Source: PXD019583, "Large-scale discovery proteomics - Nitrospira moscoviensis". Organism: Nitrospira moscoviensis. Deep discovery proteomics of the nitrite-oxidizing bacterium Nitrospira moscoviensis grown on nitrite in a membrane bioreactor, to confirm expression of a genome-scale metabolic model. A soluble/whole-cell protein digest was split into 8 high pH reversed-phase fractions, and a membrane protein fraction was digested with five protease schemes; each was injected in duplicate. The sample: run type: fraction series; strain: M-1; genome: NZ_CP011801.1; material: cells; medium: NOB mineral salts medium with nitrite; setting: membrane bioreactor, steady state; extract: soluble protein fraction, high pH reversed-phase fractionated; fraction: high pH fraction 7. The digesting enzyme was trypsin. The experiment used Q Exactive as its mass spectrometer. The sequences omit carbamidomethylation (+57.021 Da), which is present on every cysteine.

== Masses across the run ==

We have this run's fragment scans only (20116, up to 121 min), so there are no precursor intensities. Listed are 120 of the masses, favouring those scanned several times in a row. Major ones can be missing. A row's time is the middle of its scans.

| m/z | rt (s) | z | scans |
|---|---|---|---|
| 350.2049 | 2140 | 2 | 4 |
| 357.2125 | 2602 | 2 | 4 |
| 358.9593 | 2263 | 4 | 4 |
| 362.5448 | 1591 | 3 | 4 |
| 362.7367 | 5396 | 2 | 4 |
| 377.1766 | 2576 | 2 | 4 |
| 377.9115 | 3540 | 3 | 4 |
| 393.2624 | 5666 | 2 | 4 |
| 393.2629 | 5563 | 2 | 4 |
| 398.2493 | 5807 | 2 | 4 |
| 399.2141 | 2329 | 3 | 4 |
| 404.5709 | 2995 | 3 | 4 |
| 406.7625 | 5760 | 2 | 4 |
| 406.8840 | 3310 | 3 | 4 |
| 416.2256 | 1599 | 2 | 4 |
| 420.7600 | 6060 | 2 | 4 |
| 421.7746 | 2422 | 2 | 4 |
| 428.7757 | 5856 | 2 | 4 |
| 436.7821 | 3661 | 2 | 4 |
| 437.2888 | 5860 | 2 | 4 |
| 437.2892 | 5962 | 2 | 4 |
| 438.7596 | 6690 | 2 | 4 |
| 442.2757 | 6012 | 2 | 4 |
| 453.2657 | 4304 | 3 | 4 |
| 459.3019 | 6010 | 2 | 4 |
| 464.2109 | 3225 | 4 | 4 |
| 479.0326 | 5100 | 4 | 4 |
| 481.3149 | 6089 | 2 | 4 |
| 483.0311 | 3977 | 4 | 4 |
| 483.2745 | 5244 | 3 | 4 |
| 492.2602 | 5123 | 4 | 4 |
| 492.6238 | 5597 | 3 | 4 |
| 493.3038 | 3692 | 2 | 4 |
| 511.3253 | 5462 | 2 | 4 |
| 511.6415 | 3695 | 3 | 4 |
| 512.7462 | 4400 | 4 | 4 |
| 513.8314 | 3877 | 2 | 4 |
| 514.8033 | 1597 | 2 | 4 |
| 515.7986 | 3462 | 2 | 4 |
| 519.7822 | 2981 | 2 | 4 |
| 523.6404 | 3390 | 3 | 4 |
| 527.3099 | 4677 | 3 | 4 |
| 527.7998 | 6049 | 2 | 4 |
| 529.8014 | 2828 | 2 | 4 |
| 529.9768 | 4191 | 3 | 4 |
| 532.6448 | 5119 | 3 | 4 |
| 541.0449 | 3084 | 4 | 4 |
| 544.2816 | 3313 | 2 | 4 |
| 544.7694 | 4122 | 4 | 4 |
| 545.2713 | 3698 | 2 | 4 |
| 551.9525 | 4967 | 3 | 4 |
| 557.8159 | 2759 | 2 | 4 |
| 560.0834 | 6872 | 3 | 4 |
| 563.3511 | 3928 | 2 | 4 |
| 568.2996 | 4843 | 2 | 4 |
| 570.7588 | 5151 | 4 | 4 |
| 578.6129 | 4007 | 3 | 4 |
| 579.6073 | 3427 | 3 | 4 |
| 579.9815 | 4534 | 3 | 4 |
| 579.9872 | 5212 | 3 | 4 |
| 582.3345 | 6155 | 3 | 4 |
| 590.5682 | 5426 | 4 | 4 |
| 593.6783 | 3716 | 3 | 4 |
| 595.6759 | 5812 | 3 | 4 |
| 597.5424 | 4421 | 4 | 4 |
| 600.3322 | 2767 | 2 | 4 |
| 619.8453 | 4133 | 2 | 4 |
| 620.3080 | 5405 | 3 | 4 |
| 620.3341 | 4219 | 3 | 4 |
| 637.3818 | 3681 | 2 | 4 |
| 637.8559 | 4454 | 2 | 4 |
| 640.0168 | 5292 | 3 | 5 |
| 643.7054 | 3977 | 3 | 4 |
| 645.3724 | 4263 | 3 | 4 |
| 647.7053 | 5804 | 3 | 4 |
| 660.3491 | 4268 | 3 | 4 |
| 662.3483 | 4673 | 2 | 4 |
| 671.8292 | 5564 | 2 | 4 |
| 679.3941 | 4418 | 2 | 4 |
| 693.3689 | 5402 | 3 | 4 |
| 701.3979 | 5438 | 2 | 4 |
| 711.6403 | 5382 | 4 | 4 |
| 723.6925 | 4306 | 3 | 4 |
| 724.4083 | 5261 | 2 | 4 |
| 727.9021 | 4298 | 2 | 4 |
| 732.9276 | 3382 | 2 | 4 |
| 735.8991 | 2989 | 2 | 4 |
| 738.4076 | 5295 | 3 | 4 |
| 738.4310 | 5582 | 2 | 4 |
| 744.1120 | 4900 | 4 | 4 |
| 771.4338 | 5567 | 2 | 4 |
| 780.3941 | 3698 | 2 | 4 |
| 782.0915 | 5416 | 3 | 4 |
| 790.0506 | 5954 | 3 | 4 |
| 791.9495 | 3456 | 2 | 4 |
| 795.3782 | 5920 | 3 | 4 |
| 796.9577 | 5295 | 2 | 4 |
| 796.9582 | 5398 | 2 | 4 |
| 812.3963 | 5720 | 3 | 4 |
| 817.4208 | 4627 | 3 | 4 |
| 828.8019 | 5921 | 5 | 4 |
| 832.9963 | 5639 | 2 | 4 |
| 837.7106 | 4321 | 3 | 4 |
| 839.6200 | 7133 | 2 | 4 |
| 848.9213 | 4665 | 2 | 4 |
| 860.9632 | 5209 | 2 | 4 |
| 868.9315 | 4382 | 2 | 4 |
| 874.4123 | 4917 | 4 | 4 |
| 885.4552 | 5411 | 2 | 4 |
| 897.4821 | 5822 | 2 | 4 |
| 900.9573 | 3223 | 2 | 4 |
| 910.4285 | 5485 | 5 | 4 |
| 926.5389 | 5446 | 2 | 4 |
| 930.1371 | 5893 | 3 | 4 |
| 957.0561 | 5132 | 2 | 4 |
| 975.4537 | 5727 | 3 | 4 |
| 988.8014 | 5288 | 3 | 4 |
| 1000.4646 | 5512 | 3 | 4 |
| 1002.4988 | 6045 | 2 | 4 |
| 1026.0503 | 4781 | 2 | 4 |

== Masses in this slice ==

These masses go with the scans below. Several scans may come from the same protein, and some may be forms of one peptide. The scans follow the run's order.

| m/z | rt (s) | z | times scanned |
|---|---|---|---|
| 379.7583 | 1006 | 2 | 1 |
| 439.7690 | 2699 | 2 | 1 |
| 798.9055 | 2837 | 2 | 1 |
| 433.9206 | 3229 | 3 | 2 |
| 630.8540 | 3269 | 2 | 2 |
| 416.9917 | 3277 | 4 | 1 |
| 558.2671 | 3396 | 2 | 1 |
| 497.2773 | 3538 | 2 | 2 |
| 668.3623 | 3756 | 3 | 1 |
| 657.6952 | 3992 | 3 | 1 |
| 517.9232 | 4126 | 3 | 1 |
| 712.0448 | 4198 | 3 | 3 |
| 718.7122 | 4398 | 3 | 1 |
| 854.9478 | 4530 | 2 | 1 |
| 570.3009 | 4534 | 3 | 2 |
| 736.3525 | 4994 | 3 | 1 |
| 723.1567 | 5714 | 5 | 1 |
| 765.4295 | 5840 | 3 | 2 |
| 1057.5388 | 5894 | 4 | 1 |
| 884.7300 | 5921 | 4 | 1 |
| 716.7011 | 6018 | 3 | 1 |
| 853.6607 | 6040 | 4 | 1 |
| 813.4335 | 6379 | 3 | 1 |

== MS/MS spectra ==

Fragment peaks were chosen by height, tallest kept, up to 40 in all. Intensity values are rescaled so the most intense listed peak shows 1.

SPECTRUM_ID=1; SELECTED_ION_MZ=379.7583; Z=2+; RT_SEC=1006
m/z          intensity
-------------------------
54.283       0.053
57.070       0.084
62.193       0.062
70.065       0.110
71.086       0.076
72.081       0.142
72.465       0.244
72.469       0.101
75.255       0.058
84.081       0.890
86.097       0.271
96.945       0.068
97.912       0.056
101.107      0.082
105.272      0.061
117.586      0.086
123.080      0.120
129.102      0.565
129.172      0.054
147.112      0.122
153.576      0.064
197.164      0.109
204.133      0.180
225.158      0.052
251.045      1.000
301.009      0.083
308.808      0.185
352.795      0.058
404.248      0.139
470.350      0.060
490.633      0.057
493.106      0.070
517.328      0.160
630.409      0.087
Ions assigned:
147.112,y(1)
204.133,y(2)
404.248,y(4)
517.328,y(5)
630.409,y(6)
129.102,y(1)-H2O
225.158,b(2)-NH3
101.107,a(1)
84.081,imm(K-NH3)
86.097,imm(L/I)
Hits:
#1 KLISIGK (confidence 99%)
Source protein: RNA polymerase sigma factor SigA (rpoD, A0A0K2G9K6)

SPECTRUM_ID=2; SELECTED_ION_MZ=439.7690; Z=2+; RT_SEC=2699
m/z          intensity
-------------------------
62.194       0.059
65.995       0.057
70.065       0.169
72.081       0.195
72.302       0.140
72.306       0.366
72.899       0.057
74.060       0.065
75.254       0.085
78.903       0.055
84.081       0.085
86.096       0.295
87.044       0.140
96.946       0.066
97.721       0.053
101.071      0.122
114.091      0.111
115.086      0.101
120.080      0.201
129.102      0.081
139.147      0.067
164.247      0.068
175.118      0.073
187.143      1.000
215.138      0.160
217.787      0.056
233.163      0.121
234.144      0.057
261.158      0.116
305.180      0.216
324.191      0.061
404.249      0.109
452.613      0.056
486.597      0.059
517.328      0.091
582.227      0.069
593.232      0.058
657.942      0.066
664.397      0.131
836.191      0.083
Ions assigned:
234.144,y(2)
305.180,y(3)
404.249,y(4)
517.328,y(5)
664.397,y(6)
215.138,b(2)
129.102,y(1)-H2O
324.191,y(6)-NH3++
74.060,a(1)
187.143,a(2)
233.163,int LF-CO
261.158,int LF
72.081,imm(V)
84.081,imm(K-NH3)
86.096,imm(L/I)
120.080,imm(F)
Hits:
#1 TLFLVASK (confidence 99%)
Source protein: Glucose-6-phosphate isomerase (NITMOv2_0275, A0A0K2G769)

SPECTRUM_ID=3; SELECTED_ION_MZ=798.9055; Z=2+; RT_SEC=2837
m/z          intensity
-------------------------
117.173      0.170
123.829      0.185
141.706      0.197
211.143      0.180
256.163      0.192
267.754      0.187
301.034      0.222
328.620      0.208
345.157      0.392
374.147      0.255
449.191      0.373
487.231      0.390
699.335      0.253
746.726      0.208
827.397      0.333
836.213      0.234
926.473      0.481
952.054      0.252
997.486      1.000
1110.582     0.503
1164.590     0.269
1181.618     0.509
Ions assigned:
449.191,y(3)
699.335,y(5)
827.397,y(6)
926.473,y(7)
997.486,y(8)
1110.582,y(9)
1181.618,y(10)
256.163,b(3)
487.231,b(5)
1164.590,y(10)-NH3
345.157,int ALC
Hits:
#1 AALCAIAVQHICNR (confidence 99%)
Source protein: aldehyde dehydrogenase (NAD(+)) (NITMOv2_4411, A0A0K2GIL8)

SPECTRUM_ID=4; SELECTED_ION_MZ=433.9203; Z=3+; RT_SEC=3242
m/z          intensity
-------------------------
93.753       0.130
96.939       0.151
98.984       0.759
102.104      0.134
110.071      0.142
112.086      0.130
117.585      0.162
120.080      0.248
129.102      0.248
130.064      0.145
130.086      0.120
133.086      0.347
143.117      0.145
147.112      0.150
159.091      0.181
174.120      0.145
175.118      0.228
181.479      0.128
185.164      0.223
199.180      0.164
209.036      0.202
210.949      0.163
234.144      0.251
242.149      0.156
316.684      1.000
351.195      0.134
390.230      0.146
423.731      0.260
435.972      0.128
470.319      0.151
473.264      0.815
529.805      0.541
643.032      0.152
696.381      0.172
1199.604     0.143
Ions assigned:
175.118,y(1)
316.684,y(5)++
423.731,y(7)++
473.264,y(8)++
529.805,y(9)++
242.149,b(3)
112.086,imm(R-NH3)
120.080,imm(F)
Hits:
#1 AGLLVVDGRPFR (confidence 90%)
Source protein: Formate dehydrogenase, beta subunit (fdsB, A0A0K2GGX0)

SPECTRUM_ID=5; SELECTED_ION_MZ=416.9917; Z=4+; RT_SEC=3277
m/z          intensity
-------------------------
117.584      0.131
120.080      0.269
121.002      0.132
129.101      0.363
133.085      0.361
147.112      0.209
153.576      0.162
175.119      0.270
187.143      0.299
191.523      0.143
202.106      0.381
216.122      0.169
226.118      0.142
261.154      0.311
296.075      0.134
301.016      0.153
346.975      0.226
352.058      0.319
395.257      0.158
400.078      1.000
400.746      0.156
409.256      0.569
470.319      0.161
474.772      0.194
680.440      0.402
Ions assigned:
147.112,y(1)
261.154,y(2)
680.440,b(6)
409.256,b(7)++
474.772,b(8)++
129.101,y(1)-H2O
187.143,a(2)
Hits:
#1 TIRIPVHMIETINK (confidence 90%)
Source protein: RNA polymerase sigma factor SigA (rpoD, A0A0K2G9K6)

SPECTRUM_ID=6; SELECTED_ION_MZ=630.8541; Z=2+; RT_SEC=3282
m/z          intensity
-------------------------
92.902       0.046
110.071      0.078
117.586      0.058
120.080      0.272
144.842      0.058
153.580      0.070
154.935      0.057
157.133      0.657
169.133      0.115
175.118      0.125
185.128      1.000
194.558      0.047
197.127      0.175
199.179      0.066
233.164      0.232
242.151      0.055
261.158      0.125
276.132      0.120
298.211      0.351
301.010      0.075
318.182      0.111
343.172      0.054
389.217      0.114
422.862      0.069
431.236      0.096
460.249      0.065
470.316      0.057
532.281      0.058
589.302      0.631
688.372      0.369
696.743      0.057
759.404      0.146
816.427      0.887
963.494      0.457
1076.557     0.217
Ions assigned:
175.118,y(1)
431.236,y(4)
532.281,y(5)
589.302,y(6)
688.372,y(7)
759.404,y(8)
816.427,y(9)
963.494,y(10)
185.128,b(2)
298.211,b(3)
343.172,y(3)-NH3
157.133,a(2)
233.164,int LF-CO
261.158,int LF
276.132,int FGA
318.182,int LFG
389.217,int LFGA
120.080,imm(F)
Hits:
#1 AILFGAVGTAGQR (confidence 99%)
Source protein: aldehyde dehydrogenase (NAD(+)) (NITMOv2_4411, A0A0K2GIL8)

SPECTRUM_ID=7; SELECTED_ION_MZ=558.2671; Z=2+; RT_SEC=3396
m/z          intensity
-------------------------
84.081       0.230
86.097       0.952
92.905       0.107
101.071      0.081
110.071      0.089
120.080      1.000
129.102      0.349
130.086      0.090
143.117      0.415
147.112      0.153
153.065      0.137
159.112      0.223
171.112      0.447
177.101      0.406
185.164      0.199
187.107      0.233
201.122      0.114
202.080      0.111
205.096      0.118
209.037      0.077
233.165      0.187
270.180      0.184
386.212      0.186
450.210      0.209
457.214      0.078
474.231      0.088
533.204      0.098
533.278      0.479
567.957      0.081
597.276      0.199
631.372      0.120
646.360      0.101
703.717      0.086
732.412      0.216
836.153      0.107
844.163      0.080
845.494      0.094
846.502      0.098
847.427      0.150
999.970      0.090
Ions assigned:
450.210,y(4)
597.276,y(5)
205.096,b(2)
386.212,y(4)-CH4SO
177.101,a(2)
86.097,imm(L/I)
120.080,imm(F)
Hits:
#1 GFSNLFGAM[+15.9949]R (confidence 90%)
Source protein: EfeO-type cupredoxin-like domain-containing protein (NITMOv2_3898, A0A0K2GH47)

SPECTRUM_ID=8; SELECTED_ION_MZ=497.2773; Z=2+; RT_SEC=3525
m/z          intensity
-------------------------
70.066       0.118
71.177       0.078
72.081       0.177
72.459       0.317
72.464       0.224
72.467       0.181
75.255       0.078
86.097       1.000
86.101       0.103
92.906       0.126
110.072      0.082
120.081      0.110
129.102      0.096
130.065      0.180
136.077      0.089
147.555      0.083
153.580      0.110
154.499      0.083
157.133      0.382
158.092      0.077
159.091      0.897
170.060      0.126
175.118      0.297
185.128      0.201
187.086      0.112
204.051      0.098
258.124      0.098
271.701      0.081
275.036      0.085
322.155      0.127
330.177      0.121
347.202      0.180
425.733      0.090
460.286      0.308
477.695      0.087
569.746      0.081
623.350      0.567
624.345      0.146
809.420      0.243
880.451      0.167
Ions assigned:
175.118,y(1)
347.202,y(3)
460.286,y(4)
623.350,y(5)
809.420,y(6)
185.128,b(2)
158.092,y(1)-NH3
330.177,y(3)-NH3
157.133,a(2)
258.124,int AW
86.097,imm(L/I)
136.077,imm(Y)
159.091,imm(W)
Hits:
#1 LAWYITAR (confidence 99%)
Source protein: Geranylgeranyl pyrophosphate synthase, chloroplastic (GGPS, A0A0K2G8U0)

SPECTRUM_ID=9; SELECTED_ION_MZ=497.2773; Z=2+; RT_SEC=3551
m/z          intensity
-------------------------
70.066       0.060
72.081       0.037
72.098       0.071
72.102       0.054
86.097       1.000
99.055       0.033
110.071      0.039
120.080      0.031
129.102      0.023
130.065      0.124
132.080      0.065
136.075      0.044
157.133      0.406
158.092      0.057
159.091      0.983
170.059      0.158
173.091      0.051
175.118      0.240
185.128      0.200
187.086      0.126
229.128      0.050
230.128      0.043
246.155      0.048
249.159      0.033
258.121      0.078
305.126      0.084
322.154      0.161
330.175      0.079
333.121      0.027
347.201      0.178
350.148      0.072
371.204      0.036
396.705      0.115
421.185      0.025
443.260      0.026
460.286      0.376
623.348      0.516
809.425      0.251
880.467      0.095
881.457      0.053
The same precursor as scan 8 and at about the same time. The peaks in common include scan 8's b(2), y(1), y(3), y(4), y(5) and y(6).
Ions assigned:
175.118,y(1)
246.155,y(2)
347.201,y(3)
460.286,y(4)
623.348,y(5)
809.425,y(6)
880.467,y(7)
185.128,b(2)
371.204,b(3)
158.092,y(1)-NH3
229.128,y(2)-NH3
330.175,y(3)-NH3
443.260,y(4)-NH3
396.705,y(6)-NH3++
157.133,a(2)
173.091,int TA
230.128,int AW-CO
258.121,int AW
322.154,int WY-CO
350.148,int WY
421.185,int AWY
86.097,imm(L/I)
136.075,imm(Y)
159.091,imm(W)
Hits:
#1 LAWYITAR (confidence 99%)
Source protein: Geranylgeranyl pyrophosphate synthase, chloroplastic (GGPS, A0A0K2G8U0)

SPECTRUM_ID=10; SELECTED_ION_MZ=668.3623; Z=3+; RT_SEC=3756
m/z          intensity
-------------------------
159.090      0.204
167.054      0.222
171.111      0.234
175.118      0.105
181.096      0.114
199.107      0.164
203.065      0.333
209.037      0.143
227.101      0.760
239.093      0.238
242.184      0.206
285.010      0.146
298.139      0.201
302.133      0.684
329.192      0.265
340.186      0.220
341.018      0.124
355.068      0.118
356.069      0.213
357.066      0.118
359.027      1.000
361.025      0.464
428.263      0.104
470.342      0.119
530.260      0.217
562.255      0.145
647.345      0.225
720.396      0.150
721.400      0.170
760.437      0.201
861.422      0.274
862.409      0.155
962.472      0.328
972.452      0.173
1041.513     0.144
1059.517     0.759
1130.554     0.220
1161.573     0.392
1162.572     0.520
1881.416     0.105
Ions assigned:
175.118,y(1)
329.192,y(3)
428.263,y(4)
861.422,y(7)
962.472,y(8)
1059.517,y(9)
530.260,y(9)++
1130.554,y(10)
242.184,b(2)
647.345,b(5)
760.437,b(6)
1041.513,y(9)-H2O
159.090,imm(W)
Hits:
#1 IKNYQIIAPTTW[+31.9898]NVGPR (confidence 85%)
Source protein: Putative NiFe hydrogenase large subunit (NITMOv2_1640, A0A088NAA0)

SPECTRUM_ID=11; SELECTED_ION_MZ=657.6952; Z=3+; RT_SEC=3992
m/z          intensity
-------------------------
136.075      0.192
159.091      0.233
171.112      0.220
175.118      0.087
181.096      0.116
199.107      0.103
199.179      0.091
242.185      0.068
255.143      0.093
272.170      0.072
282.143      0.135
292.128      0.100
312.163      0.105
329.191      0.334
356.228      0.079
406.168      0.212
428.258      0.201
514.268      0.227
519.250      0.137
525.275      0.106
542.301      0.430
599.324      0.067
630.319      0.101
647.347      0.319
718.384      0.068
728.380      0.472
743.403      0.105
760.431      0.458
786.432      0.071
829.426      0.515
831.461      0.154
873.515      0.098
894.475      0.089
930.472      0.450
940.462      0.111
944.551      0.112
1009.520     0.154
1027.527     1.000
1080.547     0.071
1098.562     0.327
Relative to scan 10, the neutral mass is about 32.00 Da lighter. The peaks in common include that scan's b(2), b(5), b(6), y(1), y(3) and y(4). Moved by the same mass, divided by the ion's charge: that scan's y(7) to 829.426, y(8) to 930.472, y(9) to 1027.527, y(9)++ to 514.268, y(10) to 1098.562.
Ions assigned:
175.118,y(1)
272.170,y(2)
329.191,y(3)
428.258,y(4)
542.301,y(5)
728.380,y(6)
829.426,y(7)
930.472,y(8)
1027.527,y(9)
514.268,y(9)++
1098.562,y(10)
242.185,b(2)
356.228,b(3)
647.347,b(5)
760.431,b(6)
873.515,b(7)
944.551,b(8)
255.143,y(2)-NH3
312.163,y(3)-NH3
525.275,y(5)-NH3
1009.520,y(9)-H2O
1080.547,y(10)-H2O
718.384,y(13)-NH3++
630.319,b(5)-NH3
743.403,b(6)-NH3
171.112,int PT-CO
181.096,int PT-H2O
199.107,int PT
292.128,int YQ
406.168,int NYQ
519.250,int NYQI
136.075,imm(Y)
159.091,imm(W)
Hits:
#1 IKNYQIIAPTTWNVGPR (confidence 99%)
Source protein: Putative NiFe hydrogenase large subunit (NITMOv2_1640, A0A088NAA0)

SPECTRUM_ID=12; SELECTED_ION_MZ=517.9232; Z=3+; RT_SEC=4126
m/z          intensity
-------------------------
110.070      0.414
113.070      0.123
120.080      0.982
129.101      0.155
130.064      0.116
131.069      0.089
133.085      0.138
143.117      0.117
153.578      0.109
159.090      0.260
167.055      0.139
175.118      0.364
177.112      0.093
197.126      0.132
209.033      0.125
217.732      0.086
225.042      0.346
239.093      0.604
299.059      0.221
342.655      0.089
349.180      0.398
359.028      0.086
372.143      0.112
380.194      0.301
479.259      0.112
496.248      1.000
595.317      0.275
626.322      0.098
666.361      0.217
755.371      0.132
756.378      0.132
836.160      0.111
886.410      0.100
Ions assigned:
175.118,y(1)
349.180,y(3)
496.248,y(4)
595.317,y(5)
666.361,y(6)
380.194,b(3)
479.259,b(4)
626.322,b(5)
755.371,b(6)
886.410,b(7)
110.070,imm(H)
120.080,imm(F)
Hits:
#1 LEHVFEMAVFSSR (confidence 99%)
Source protein: UPF0114 protein NITMOv2_0509 (NITMOv2_0509, A0A0K2G7P5)

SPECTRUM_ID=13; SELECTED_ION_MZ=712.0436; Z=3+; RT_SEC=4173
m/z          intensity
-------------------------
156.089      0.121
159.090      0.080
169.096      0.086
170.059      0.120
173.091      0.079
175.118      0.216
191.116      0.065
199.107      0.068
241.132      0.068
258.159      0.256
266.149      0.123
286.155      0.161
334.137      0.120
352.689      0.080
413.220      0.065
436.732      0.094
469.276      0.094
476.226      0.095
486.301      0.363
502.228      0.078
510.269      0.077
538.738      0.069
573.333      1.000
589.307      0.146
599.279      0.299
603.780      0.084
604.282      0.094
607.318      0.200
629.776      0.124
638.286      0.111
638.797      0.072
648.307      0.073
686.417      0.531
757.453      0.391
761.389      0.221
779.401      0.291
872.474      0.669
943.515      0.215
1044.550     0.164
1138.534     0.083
Ions assigned:
175.118,y(1)
486.301,y(4)
573.333,y(5)
686.417,y(6)
757.453,y(7)
872.474,y(8)
943.515,y(9)
173.091,b(2)
779.401,b(8)
1044.550,b(11)
469.276,y(4)-NH3
648.307,b(7)-H2O
761.389,b(8)-H2O
169.096,int PA
199.107,int TP
266.149,int PPA
334.137,int FAD
502.228,int PAFAD
599.279,int PPAFAD
607.318,int PTGHTL
Hits:
#1 ATPTGHTLPPAFADAISPTLR (confidence 99%)
Source protein: Glucose-6-phosphate isomerase (NITMOv2_0275, A0A0K2G769)

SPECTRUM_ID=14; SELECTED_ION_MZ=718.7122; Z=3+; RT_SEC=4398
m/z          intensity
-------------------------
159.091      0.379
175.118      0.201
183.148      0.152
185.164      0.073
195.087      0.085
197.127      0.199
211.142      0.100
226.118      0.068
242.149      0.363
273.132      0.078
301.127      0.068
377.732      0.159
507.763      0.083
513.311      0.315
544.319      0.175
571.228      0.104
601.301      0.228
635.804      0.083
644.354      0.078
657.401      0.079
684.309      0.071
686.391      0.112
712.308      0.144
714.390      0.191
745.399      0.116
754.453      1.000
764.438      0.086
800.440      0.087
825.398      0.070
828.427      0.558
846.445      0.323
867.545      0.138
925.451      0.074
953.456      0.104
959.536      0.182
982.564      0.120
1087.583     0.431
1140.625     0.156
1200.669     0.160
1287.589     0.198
Ions assigned:
175.118,y(1)
544.319,y(5)
657.401,y(6)
754.453,y(7)
377.732,y(7)++
867.545,y(8)
982.564,y(9)
1140.625,y(11)
601.301,b(5)
714.390,b(6)
828.427,b(7)
507.763,b(8)++
1287.589,b(11)
635.804,b(11)-NH3++
925.451,b(17)-NH3++
686.391,a(6)
183.148,int LP-CO
211.142,int LP
273.132,int NW-CO
301.127,int NW
159.091,imm(W)
Hits:
#1 RQTNTINWGTDLPLAQGIR (confidence 99%)
Source protein: aldehyde dehydrogenase (NAD(+)) (NITMOv2_4411, A0A0K2GIL8)

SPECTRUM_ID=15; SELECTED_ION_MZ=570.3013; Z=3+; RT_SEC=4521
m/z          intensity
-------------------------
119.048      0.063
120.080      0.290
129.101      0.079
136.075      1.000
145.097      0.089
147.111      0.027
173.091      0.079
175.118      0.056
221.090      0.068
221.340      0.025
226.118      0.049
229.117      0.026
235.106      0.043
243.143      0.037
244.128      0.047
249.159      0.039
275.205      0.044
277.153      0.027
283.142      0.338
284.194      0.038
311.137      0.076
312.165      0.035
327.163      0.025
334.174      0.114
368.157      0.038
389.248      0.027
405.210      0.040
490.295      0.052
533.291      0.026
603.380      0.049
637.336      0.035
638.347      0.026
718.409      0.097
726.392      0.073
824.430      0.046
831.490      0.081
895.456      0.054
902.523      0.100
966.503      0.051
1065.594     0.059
Ions assigned:
147.111,y(1)
275.205,y(2)
389.248,y(3)
490.295,y(4)
603.380,y(5)
718.409,y(6)
831.490,y(7)
902.523,y(8)
1065.594,y(9)
533.291,y(9)++
311.137,b(2)
129.101,y(1)-H2O
283.142,a(2)
221.090,int YG
229.117,int ID
235.106,int YA
243.143,int NK
249.159,int LY-CO
277.153,int LY
334.174,int YGL
368.157,int FYG
405.210,int GLYA
120.080,imm(F)
136.075,imm(Y)
Hits:
#1 YFYGLYAIDLTNKK (confidence 99%)
Source protein: Putative NiFe hydrogenase large subunit (NITMOv2_1640, A0A088NAA0)

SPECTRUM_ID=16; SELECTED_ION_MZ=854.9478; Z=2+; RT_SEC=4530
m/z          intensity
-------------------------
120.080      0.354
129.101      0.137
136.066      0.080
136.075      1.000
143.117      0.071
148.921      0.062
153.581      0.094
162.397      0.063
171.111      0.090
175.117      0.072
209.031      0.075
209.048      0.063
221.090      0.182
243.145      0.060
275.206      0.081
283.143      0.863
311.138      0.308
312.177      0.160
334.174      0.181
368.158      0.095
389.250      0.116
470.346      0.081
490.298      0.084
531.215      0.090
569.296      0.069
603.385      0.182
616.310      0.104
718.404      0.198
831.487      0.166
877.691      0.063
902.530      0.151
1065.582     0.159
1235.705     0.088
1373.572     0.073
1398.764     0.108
Same neutral mass as scan 15, at another charge and at about the same time. The peaks in common include that scan's y(2), y(3), y(4), y(5), y(6), y(7), y(8) and y(9).
Ions assigned:
275.206,y(2)
389.250,y(3)
490.298,y(4)
603.385,y(5)
718.404,y(6)
831.487,y(7)
902.530,y(8)
1065.582,y(9)
1235.705,y(11)
1398.764,y(12)
311.138,b(2)
531.215,b(4)
129.101,y(1)-H2O
283.143,a(2)
143.117,int GL-CO
171.111,int GL
221.090,int YG
243.145,int NK
334.174,int YGL
368.158,int FYG
120.080,imm(F)
136.075,imm(Y)
Hits:
#1 YFYGLYAIDLTNKK (confidence 99%)
Source protein: Putative NiFe hydrogenase large subunit (NITMOv2_1640, A0A088NAA0)

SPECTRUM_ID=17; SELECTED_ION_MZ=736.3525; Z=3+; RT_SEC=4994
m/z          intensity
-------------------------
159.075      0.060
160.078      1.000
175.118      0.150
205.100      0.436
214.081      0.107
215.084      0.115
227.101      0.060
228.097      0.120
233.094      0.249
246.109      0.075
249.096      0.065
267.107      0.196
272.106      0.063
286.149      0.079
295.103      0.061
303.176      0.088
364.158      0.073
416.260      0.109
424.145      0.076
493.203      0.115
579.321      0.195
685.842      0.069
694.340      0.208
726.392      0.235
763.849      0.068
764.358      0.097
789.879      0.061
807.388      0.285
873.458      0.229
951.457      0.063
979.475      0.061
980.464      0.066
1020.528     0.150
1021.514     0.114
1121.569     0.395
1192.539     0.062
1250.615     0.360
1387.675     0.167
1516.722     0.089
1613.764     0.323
Ions assigned: none made
Hits: unknown

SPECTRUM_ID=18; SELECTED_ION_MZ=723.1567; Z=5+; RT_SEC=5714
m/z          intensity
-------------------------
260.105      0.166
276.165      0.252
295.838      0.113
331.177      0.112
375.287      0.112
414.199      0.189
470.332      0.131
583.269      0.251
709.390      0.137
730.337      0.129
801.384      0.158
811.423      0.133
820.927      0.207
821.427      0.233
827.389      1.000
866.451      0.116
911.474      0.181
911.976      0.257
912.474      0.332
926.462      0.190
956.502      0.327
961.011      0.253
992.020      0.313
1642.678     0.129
Ions assigned:
820.927,y(15)++
956.502,y(18)++
992.020,y(19)++
730.337,y(7)-NH3
821.427,y(15)++ M+1
Hits:
#1 AKGNNVTDFSGTYSWATAVSHTELGRLEAGPFAR with an M+1 precursor (confidence 50%)
Source protein: Putative NiFe hydrogenase large subunit (NITMOv2_1640, A0A088NAA0), if the peptide is right

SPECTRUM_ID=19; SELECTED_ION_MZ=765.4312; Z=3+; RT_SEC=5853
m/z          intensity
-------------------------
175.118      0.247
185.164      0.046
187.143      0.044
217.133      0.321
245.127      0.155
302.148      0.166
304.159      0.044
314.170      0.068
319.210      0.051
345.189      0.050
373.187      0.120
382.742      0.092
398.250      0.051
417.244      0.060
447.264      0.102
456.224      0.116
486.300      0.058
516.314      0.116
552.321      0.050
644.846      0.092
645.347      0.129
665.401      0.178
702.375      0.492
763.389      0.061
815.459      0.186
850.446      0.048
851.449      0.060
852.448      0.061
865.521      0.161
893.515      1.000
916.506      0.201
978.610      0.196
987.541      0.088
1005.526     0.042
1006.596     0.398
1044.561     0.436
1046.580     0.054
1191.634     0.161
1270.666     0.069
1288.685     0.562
Ions assigned:
175.118,y(1)
304.159,y(2)
417.244,y(3)
516.314,y(4)
645.347,y(5)
702.375,y(6)
815.459,y(7)
916.506,y(8)
987.541,y(9)
1044.561,y(10)
1191.634,y(11)
1288.685,y(12)
644.846,y(12)++
398.250,b(3)
552.321,b(5)
665.401,b(6)
382.742,b(7)++
893.515,b(8)
447.264,b(8)++
1006.596,b(9)
1270.666,y(12)-H2O
865.521,a(8)
978.610,a(9)
217.133,int PF-CO
245.127,int PF
302.148,int PFG
373.187,int PFGA
Hits:
#1 IRQPGLVEIPFGATLGEVLER (confidence 99%)
Source protein: Formate dehydrogenase, beta subunit (fdsB, A0A0K2GGX0)

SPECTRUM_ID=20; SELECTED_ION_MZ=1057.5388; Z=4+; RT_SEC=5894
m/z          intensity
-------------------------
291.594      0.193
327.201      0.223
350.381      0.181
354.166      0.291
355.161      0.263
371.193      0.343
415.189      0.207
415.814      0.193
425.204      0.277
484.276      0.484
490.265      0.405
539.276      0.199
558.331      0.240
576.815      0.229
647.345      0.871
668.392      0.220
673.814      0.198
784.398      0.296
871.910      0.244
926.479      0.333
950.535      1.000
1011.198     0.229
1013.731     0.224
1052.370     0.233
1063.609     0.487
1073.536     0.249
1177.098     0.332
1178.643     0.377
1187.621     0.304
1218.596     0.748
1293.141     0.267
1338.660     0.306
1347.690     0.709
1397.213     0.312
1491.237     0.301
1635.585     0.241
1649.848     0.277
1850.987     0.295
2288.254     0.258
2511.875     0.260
Ions assigned:
950.535,y(8)
1063.609,y(9)
1178.643,y(10)
1177.098,y(20)++
1347.690,y(24)++
1397.213,y(25)++
1491.237,y(27)++
484.276,b(4)
668.392,b(6)
1338.660,y(24)-H2O++
Hits:
#1 LIQELAYGSGNVGMVGGQVFDIQAEN[+0.9840]KDIDLPTLQNIHK with an M+1 precursor (confidence 50%)
#2 LIQELAYGSGNVGMVGGQVFDIQ[+0.9840]AENKDIDLPTLQNIHK with an M+1 precursor (confidence 5%)
Source protein: Geranylgeranyl pyrophosphate synthase, chloroplastic (GGPS, A0A0K2G8U0), if the peptide is right

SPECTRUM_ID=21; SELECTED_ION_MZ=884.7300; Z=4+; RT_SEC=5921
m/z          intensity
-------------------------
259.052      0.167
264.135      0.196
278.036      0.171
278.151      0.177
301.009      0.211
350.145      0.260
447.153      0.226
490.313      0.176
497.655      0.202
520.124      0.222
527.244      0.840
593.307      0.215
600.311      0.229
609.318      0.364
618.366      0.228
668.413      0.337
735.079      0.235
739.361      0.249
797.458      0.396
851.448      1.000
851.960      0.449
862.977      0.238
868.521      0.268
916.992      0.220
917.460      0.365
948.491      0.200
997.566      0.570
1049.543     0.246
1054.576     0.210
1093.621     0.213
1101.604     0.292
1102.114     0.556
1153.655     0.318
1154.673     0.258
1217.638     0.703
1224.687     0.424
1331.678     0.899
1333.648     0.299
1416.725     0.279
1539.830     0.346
Ions assigned:
797.458,y(7)
997.566,y(9)
1153.655,y(11)
1224.687,y(12)
1539.830,y(15)
1101.604,y(22)++
868.521,b(8)
1331.678,b(12)
1102.114,y(22)++ M+1
Hits:
#1 VRELGITVGQYDPGPLNAITDVAGVTVGHTTLIR with an M+3 precursor (confidence 35%)
#2 VRELGITVGQ[+0.9840]YDPGPLNAITDVAGVTVGHTTLIR with an M+2 precursor (confidence 25%)
A deamidated peptide is hard to tell from a heavier isotope of the unmodified one.
Source protein: Peptidase S58 (dmpA, A0A0K2G6X3), if the peptide is right

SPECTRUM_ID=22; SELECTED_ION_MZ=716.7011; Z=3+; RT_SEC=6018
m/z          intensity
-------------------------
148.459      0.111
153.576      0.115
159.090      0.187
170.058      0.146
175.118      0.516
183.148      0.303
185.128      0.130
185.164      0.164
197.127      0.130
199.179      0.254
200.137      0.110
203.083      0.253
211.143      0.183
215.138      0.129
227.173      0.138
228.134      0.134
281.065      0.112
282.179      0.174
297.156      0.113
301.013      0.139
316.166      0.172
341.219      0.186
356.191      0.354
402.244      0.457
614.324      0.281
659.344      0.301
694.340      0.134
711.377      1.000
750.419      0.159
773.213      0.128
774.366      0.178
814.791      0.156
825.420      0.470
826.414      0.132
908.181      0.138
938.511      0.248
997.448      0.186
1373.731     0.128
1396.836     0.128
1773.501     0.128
Ions assigned:
175.118,y(1)
402.244,y(4)
614.324,y(6)
711.377,y(7)
356.191,y(7)++
825.420,y(8)
938.511,y(9)
203.083,b(2)
316.166,b(3)
997.448,b(9)
694.340,y(7)-NH3
185.128,int AL
199.179,int II-CO
200.137,int QV-CO
227.173,int II
228.134,int QV
341.219,int QVI
Hits:
#1 MALEYGFGQVIINPPDIGGR with an M+1 precursor (confidence 90%)
Source protein: Glucose-6-phosphate isomerase (NITMOv2_0275, A0A0K2G769)

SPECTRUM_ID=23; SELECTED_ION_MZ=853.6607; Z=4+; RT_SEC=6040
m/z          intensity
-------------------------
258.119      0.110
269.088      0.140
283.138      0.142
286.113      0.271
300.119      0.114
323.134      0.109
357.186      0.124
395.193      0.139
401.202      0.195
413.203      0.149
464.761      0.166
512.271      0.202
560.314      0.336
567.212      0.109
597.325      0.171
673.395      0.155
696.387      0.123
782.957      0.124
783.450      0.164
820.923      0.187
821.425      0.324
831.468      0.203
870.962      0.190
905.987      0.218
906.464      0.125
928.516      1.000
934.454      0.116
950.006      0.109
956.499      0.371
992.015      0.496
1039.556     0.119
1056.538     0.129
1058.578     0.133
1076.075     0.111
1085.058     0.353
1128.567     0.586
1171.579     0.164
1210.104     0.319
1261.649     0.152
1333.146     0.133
Ions assigned:
820.923,y(15)++
956.499,y(18)++
992.015,y(19)++
1085.058,y(20)++
1128.567,y(21)++
1210.104,y(22)++
286.113,b(3)
269.088,b(3)-NH3
258.119,a(3)
401.202,int TELG
821.425,y(15)++ M+1
Hits:
#1 GNNVTDFSGTYSWATAVSHTELGRLEAGPFAR (confidence 90%)
Source protein: Putative NiFe hydrogenase large subunit (NITMOv2_1640, A0A088NAA0)

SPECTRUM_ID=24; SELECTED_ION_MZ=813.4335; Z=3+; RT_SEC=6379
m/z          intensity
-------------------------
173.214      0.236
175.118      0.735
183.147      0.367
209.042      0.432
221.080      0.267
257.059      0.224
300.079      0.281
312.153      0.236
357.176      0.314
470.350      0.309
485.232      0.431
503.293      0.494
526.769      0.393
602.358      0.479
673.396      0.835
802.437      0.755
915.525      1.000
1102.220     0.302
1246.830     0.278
Ions assigned:
175.118,y(1)
503.293,y(4)
602.358,y(5)
673.396,y(6)
802.437,y(7)
915.525,y(8)
357.176,b(3)
485.232,b(4)
Hits:
#1 QLDQPTIQQAVETAIEAVTQVR (confidence 90%)
Source protein: tRNA pseudouridine synthase A (truA, A0A0K2GGW5)

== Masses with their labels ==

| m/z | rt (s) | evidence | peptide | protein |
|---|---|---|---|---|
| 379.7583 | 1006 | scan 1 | KLISIGK | rpoD |
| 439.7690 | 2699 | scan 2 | TLFLVASK | Glucose-6-phosphate isomerase (A0A0K2G769) |
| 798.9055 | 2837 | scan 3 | AALCAIAVQHICNR | aldehyde dehydrogenase (NAD(+)) (A0A0K2GIL8) |
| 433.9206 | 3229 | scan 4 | AGLLVVDGRPFR | fdsB |
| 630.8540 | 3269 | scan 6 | AILFGAVGTAGQR | aldehyde dehydrogenase (NAD(+)) (A0A0K2GIL8) |
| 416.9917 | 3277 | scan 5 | TIRIPVHMIETINK | rpoD |
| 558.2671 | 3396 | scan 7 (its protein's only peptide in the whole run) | GFSNLFGAM[+15.9949]R | EfeO-type cupredoxin-like domain-containing protein (A0A0K2GH47) (rests on one peptide) |
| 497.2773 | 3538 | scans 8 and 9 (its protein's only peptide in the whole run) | LAWYITAR | GGPS (rests on one peptide) |
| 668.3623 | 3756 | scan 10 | IKNYQIIAPTTW[+31.9898]NVGPR | Putative NiFe hydrogenase large subunit (A0A088NAA0) |
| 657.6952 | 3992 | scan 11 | IKNYQIIAPTTWNVGPR | Putative NiFe hydrogenase large subunit (A0A088NAA0) |
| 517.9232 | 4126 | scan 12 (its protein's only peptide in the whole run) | LEHVFEMAVFSSR | UPF0114 protein NITMOv2_0509 (A0A0K2G7P5) (rests on one peptide) |
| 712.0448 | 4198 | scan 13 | ATPTGHTLPPAFADAISPTLR | Glucose-6-phosphate isomerase (A0A0K2G769) |
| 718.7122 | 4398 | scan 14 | RQTNTINWGTDLPLAQGIR | aldehyde dehydrogenase (NAD(+)) (A0A0K2GIL8) |
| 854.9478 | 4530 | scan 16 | YFYGLYAIDLTNKK | Putative NiFe hydrogenase large subunit (A0A088NAA0) |
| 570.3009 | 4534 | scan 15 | YFYGLYAIDLTNKK | Putative NiFe hydrogenase large subunit (A0A088NAA0) |
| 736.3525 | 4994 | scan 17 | unknown | - |
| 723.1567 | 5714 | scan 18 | AKGNNVTDFSGTYSWATAVSHTELGRLEAGPFAR with an M+1 precursor (uncertain) | Putative NiFe hydrogenase large subunit (A0A088NAA0), if the peptide is right |
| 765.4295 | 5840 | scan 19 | IRQPGLVEIPFGATLGEVLER | fdsB |
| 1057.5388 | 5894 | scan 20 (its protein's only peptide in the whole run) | LIQELAYGSGNVGMVGGQVFDIQAEN[+0.9840]KDIDLPTLQNIHK with an M+1 precursor (uncertain) | GGPS, if the peptide is right (rests on one peptide) |
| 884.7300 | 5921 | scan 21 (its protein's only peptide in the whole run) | VRELGITVGQYDPGPLNAITDVAGVTVGHTTLIR with an M+3 precursor (only a guess) | dmpA, if the peptide is right (rests on one peptide) |
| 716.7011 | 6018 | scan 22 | MALEYGFGQVIINPPDIGGR with an M+1 precursor | Glucose-6-phosphate isomerase (A0A0K2G769) |
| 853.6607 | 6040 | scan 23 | GNNVTDFSGTYSWATAVSHTELGRLEAGPFAR | Putative NiFe hydrogenase large subunit (A0A088NAA0) |
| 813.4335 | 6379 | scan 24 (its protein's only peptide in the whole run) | QLDQPTIQQAVETAIEAVTQVR | truA (rests on one peptide) |

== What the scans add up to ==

- Scans 1 and 5: 2 peptides of RNA polymerase sigma factor SigA (rpoD, A0A0K2G9K6). These scans cover residues 12-18 and 440-453 of its 605 residues.
- Scans 2, 13 and 22: 3 peptides of Glucose-6-phosphate isomerase (NITMOv2_0275, A0A0K2G769). These scans cover residues 2-22, 134-141 and 184-203 of its 564 residues.
- Scans 3, 6 and 14: 3 peptides of aldehyde dehydrogenase (NAD(+)) (NITMOv2_4411, A0A0K2GIL8). These scans cover residues 192-205, 286-298 and 487-505 of its 508 residues.
- Scans 4 and 19: 2 peptides of Formate dehydrogenase, beta subunit (fdsB, A0A0K2GGX0). These scans cover residues 256-267 and 355-375 of its 528 residues.
- Scans 10, 11, 15, 16 and 23: 3 peptides of Putative NiFe hydrogenase large subunit (NITMOv2_1640, A0A088NAA0). These scans cover residues 108-121, 330-361 and 456-472 of its 531 residues. Scan 18 may belong here too.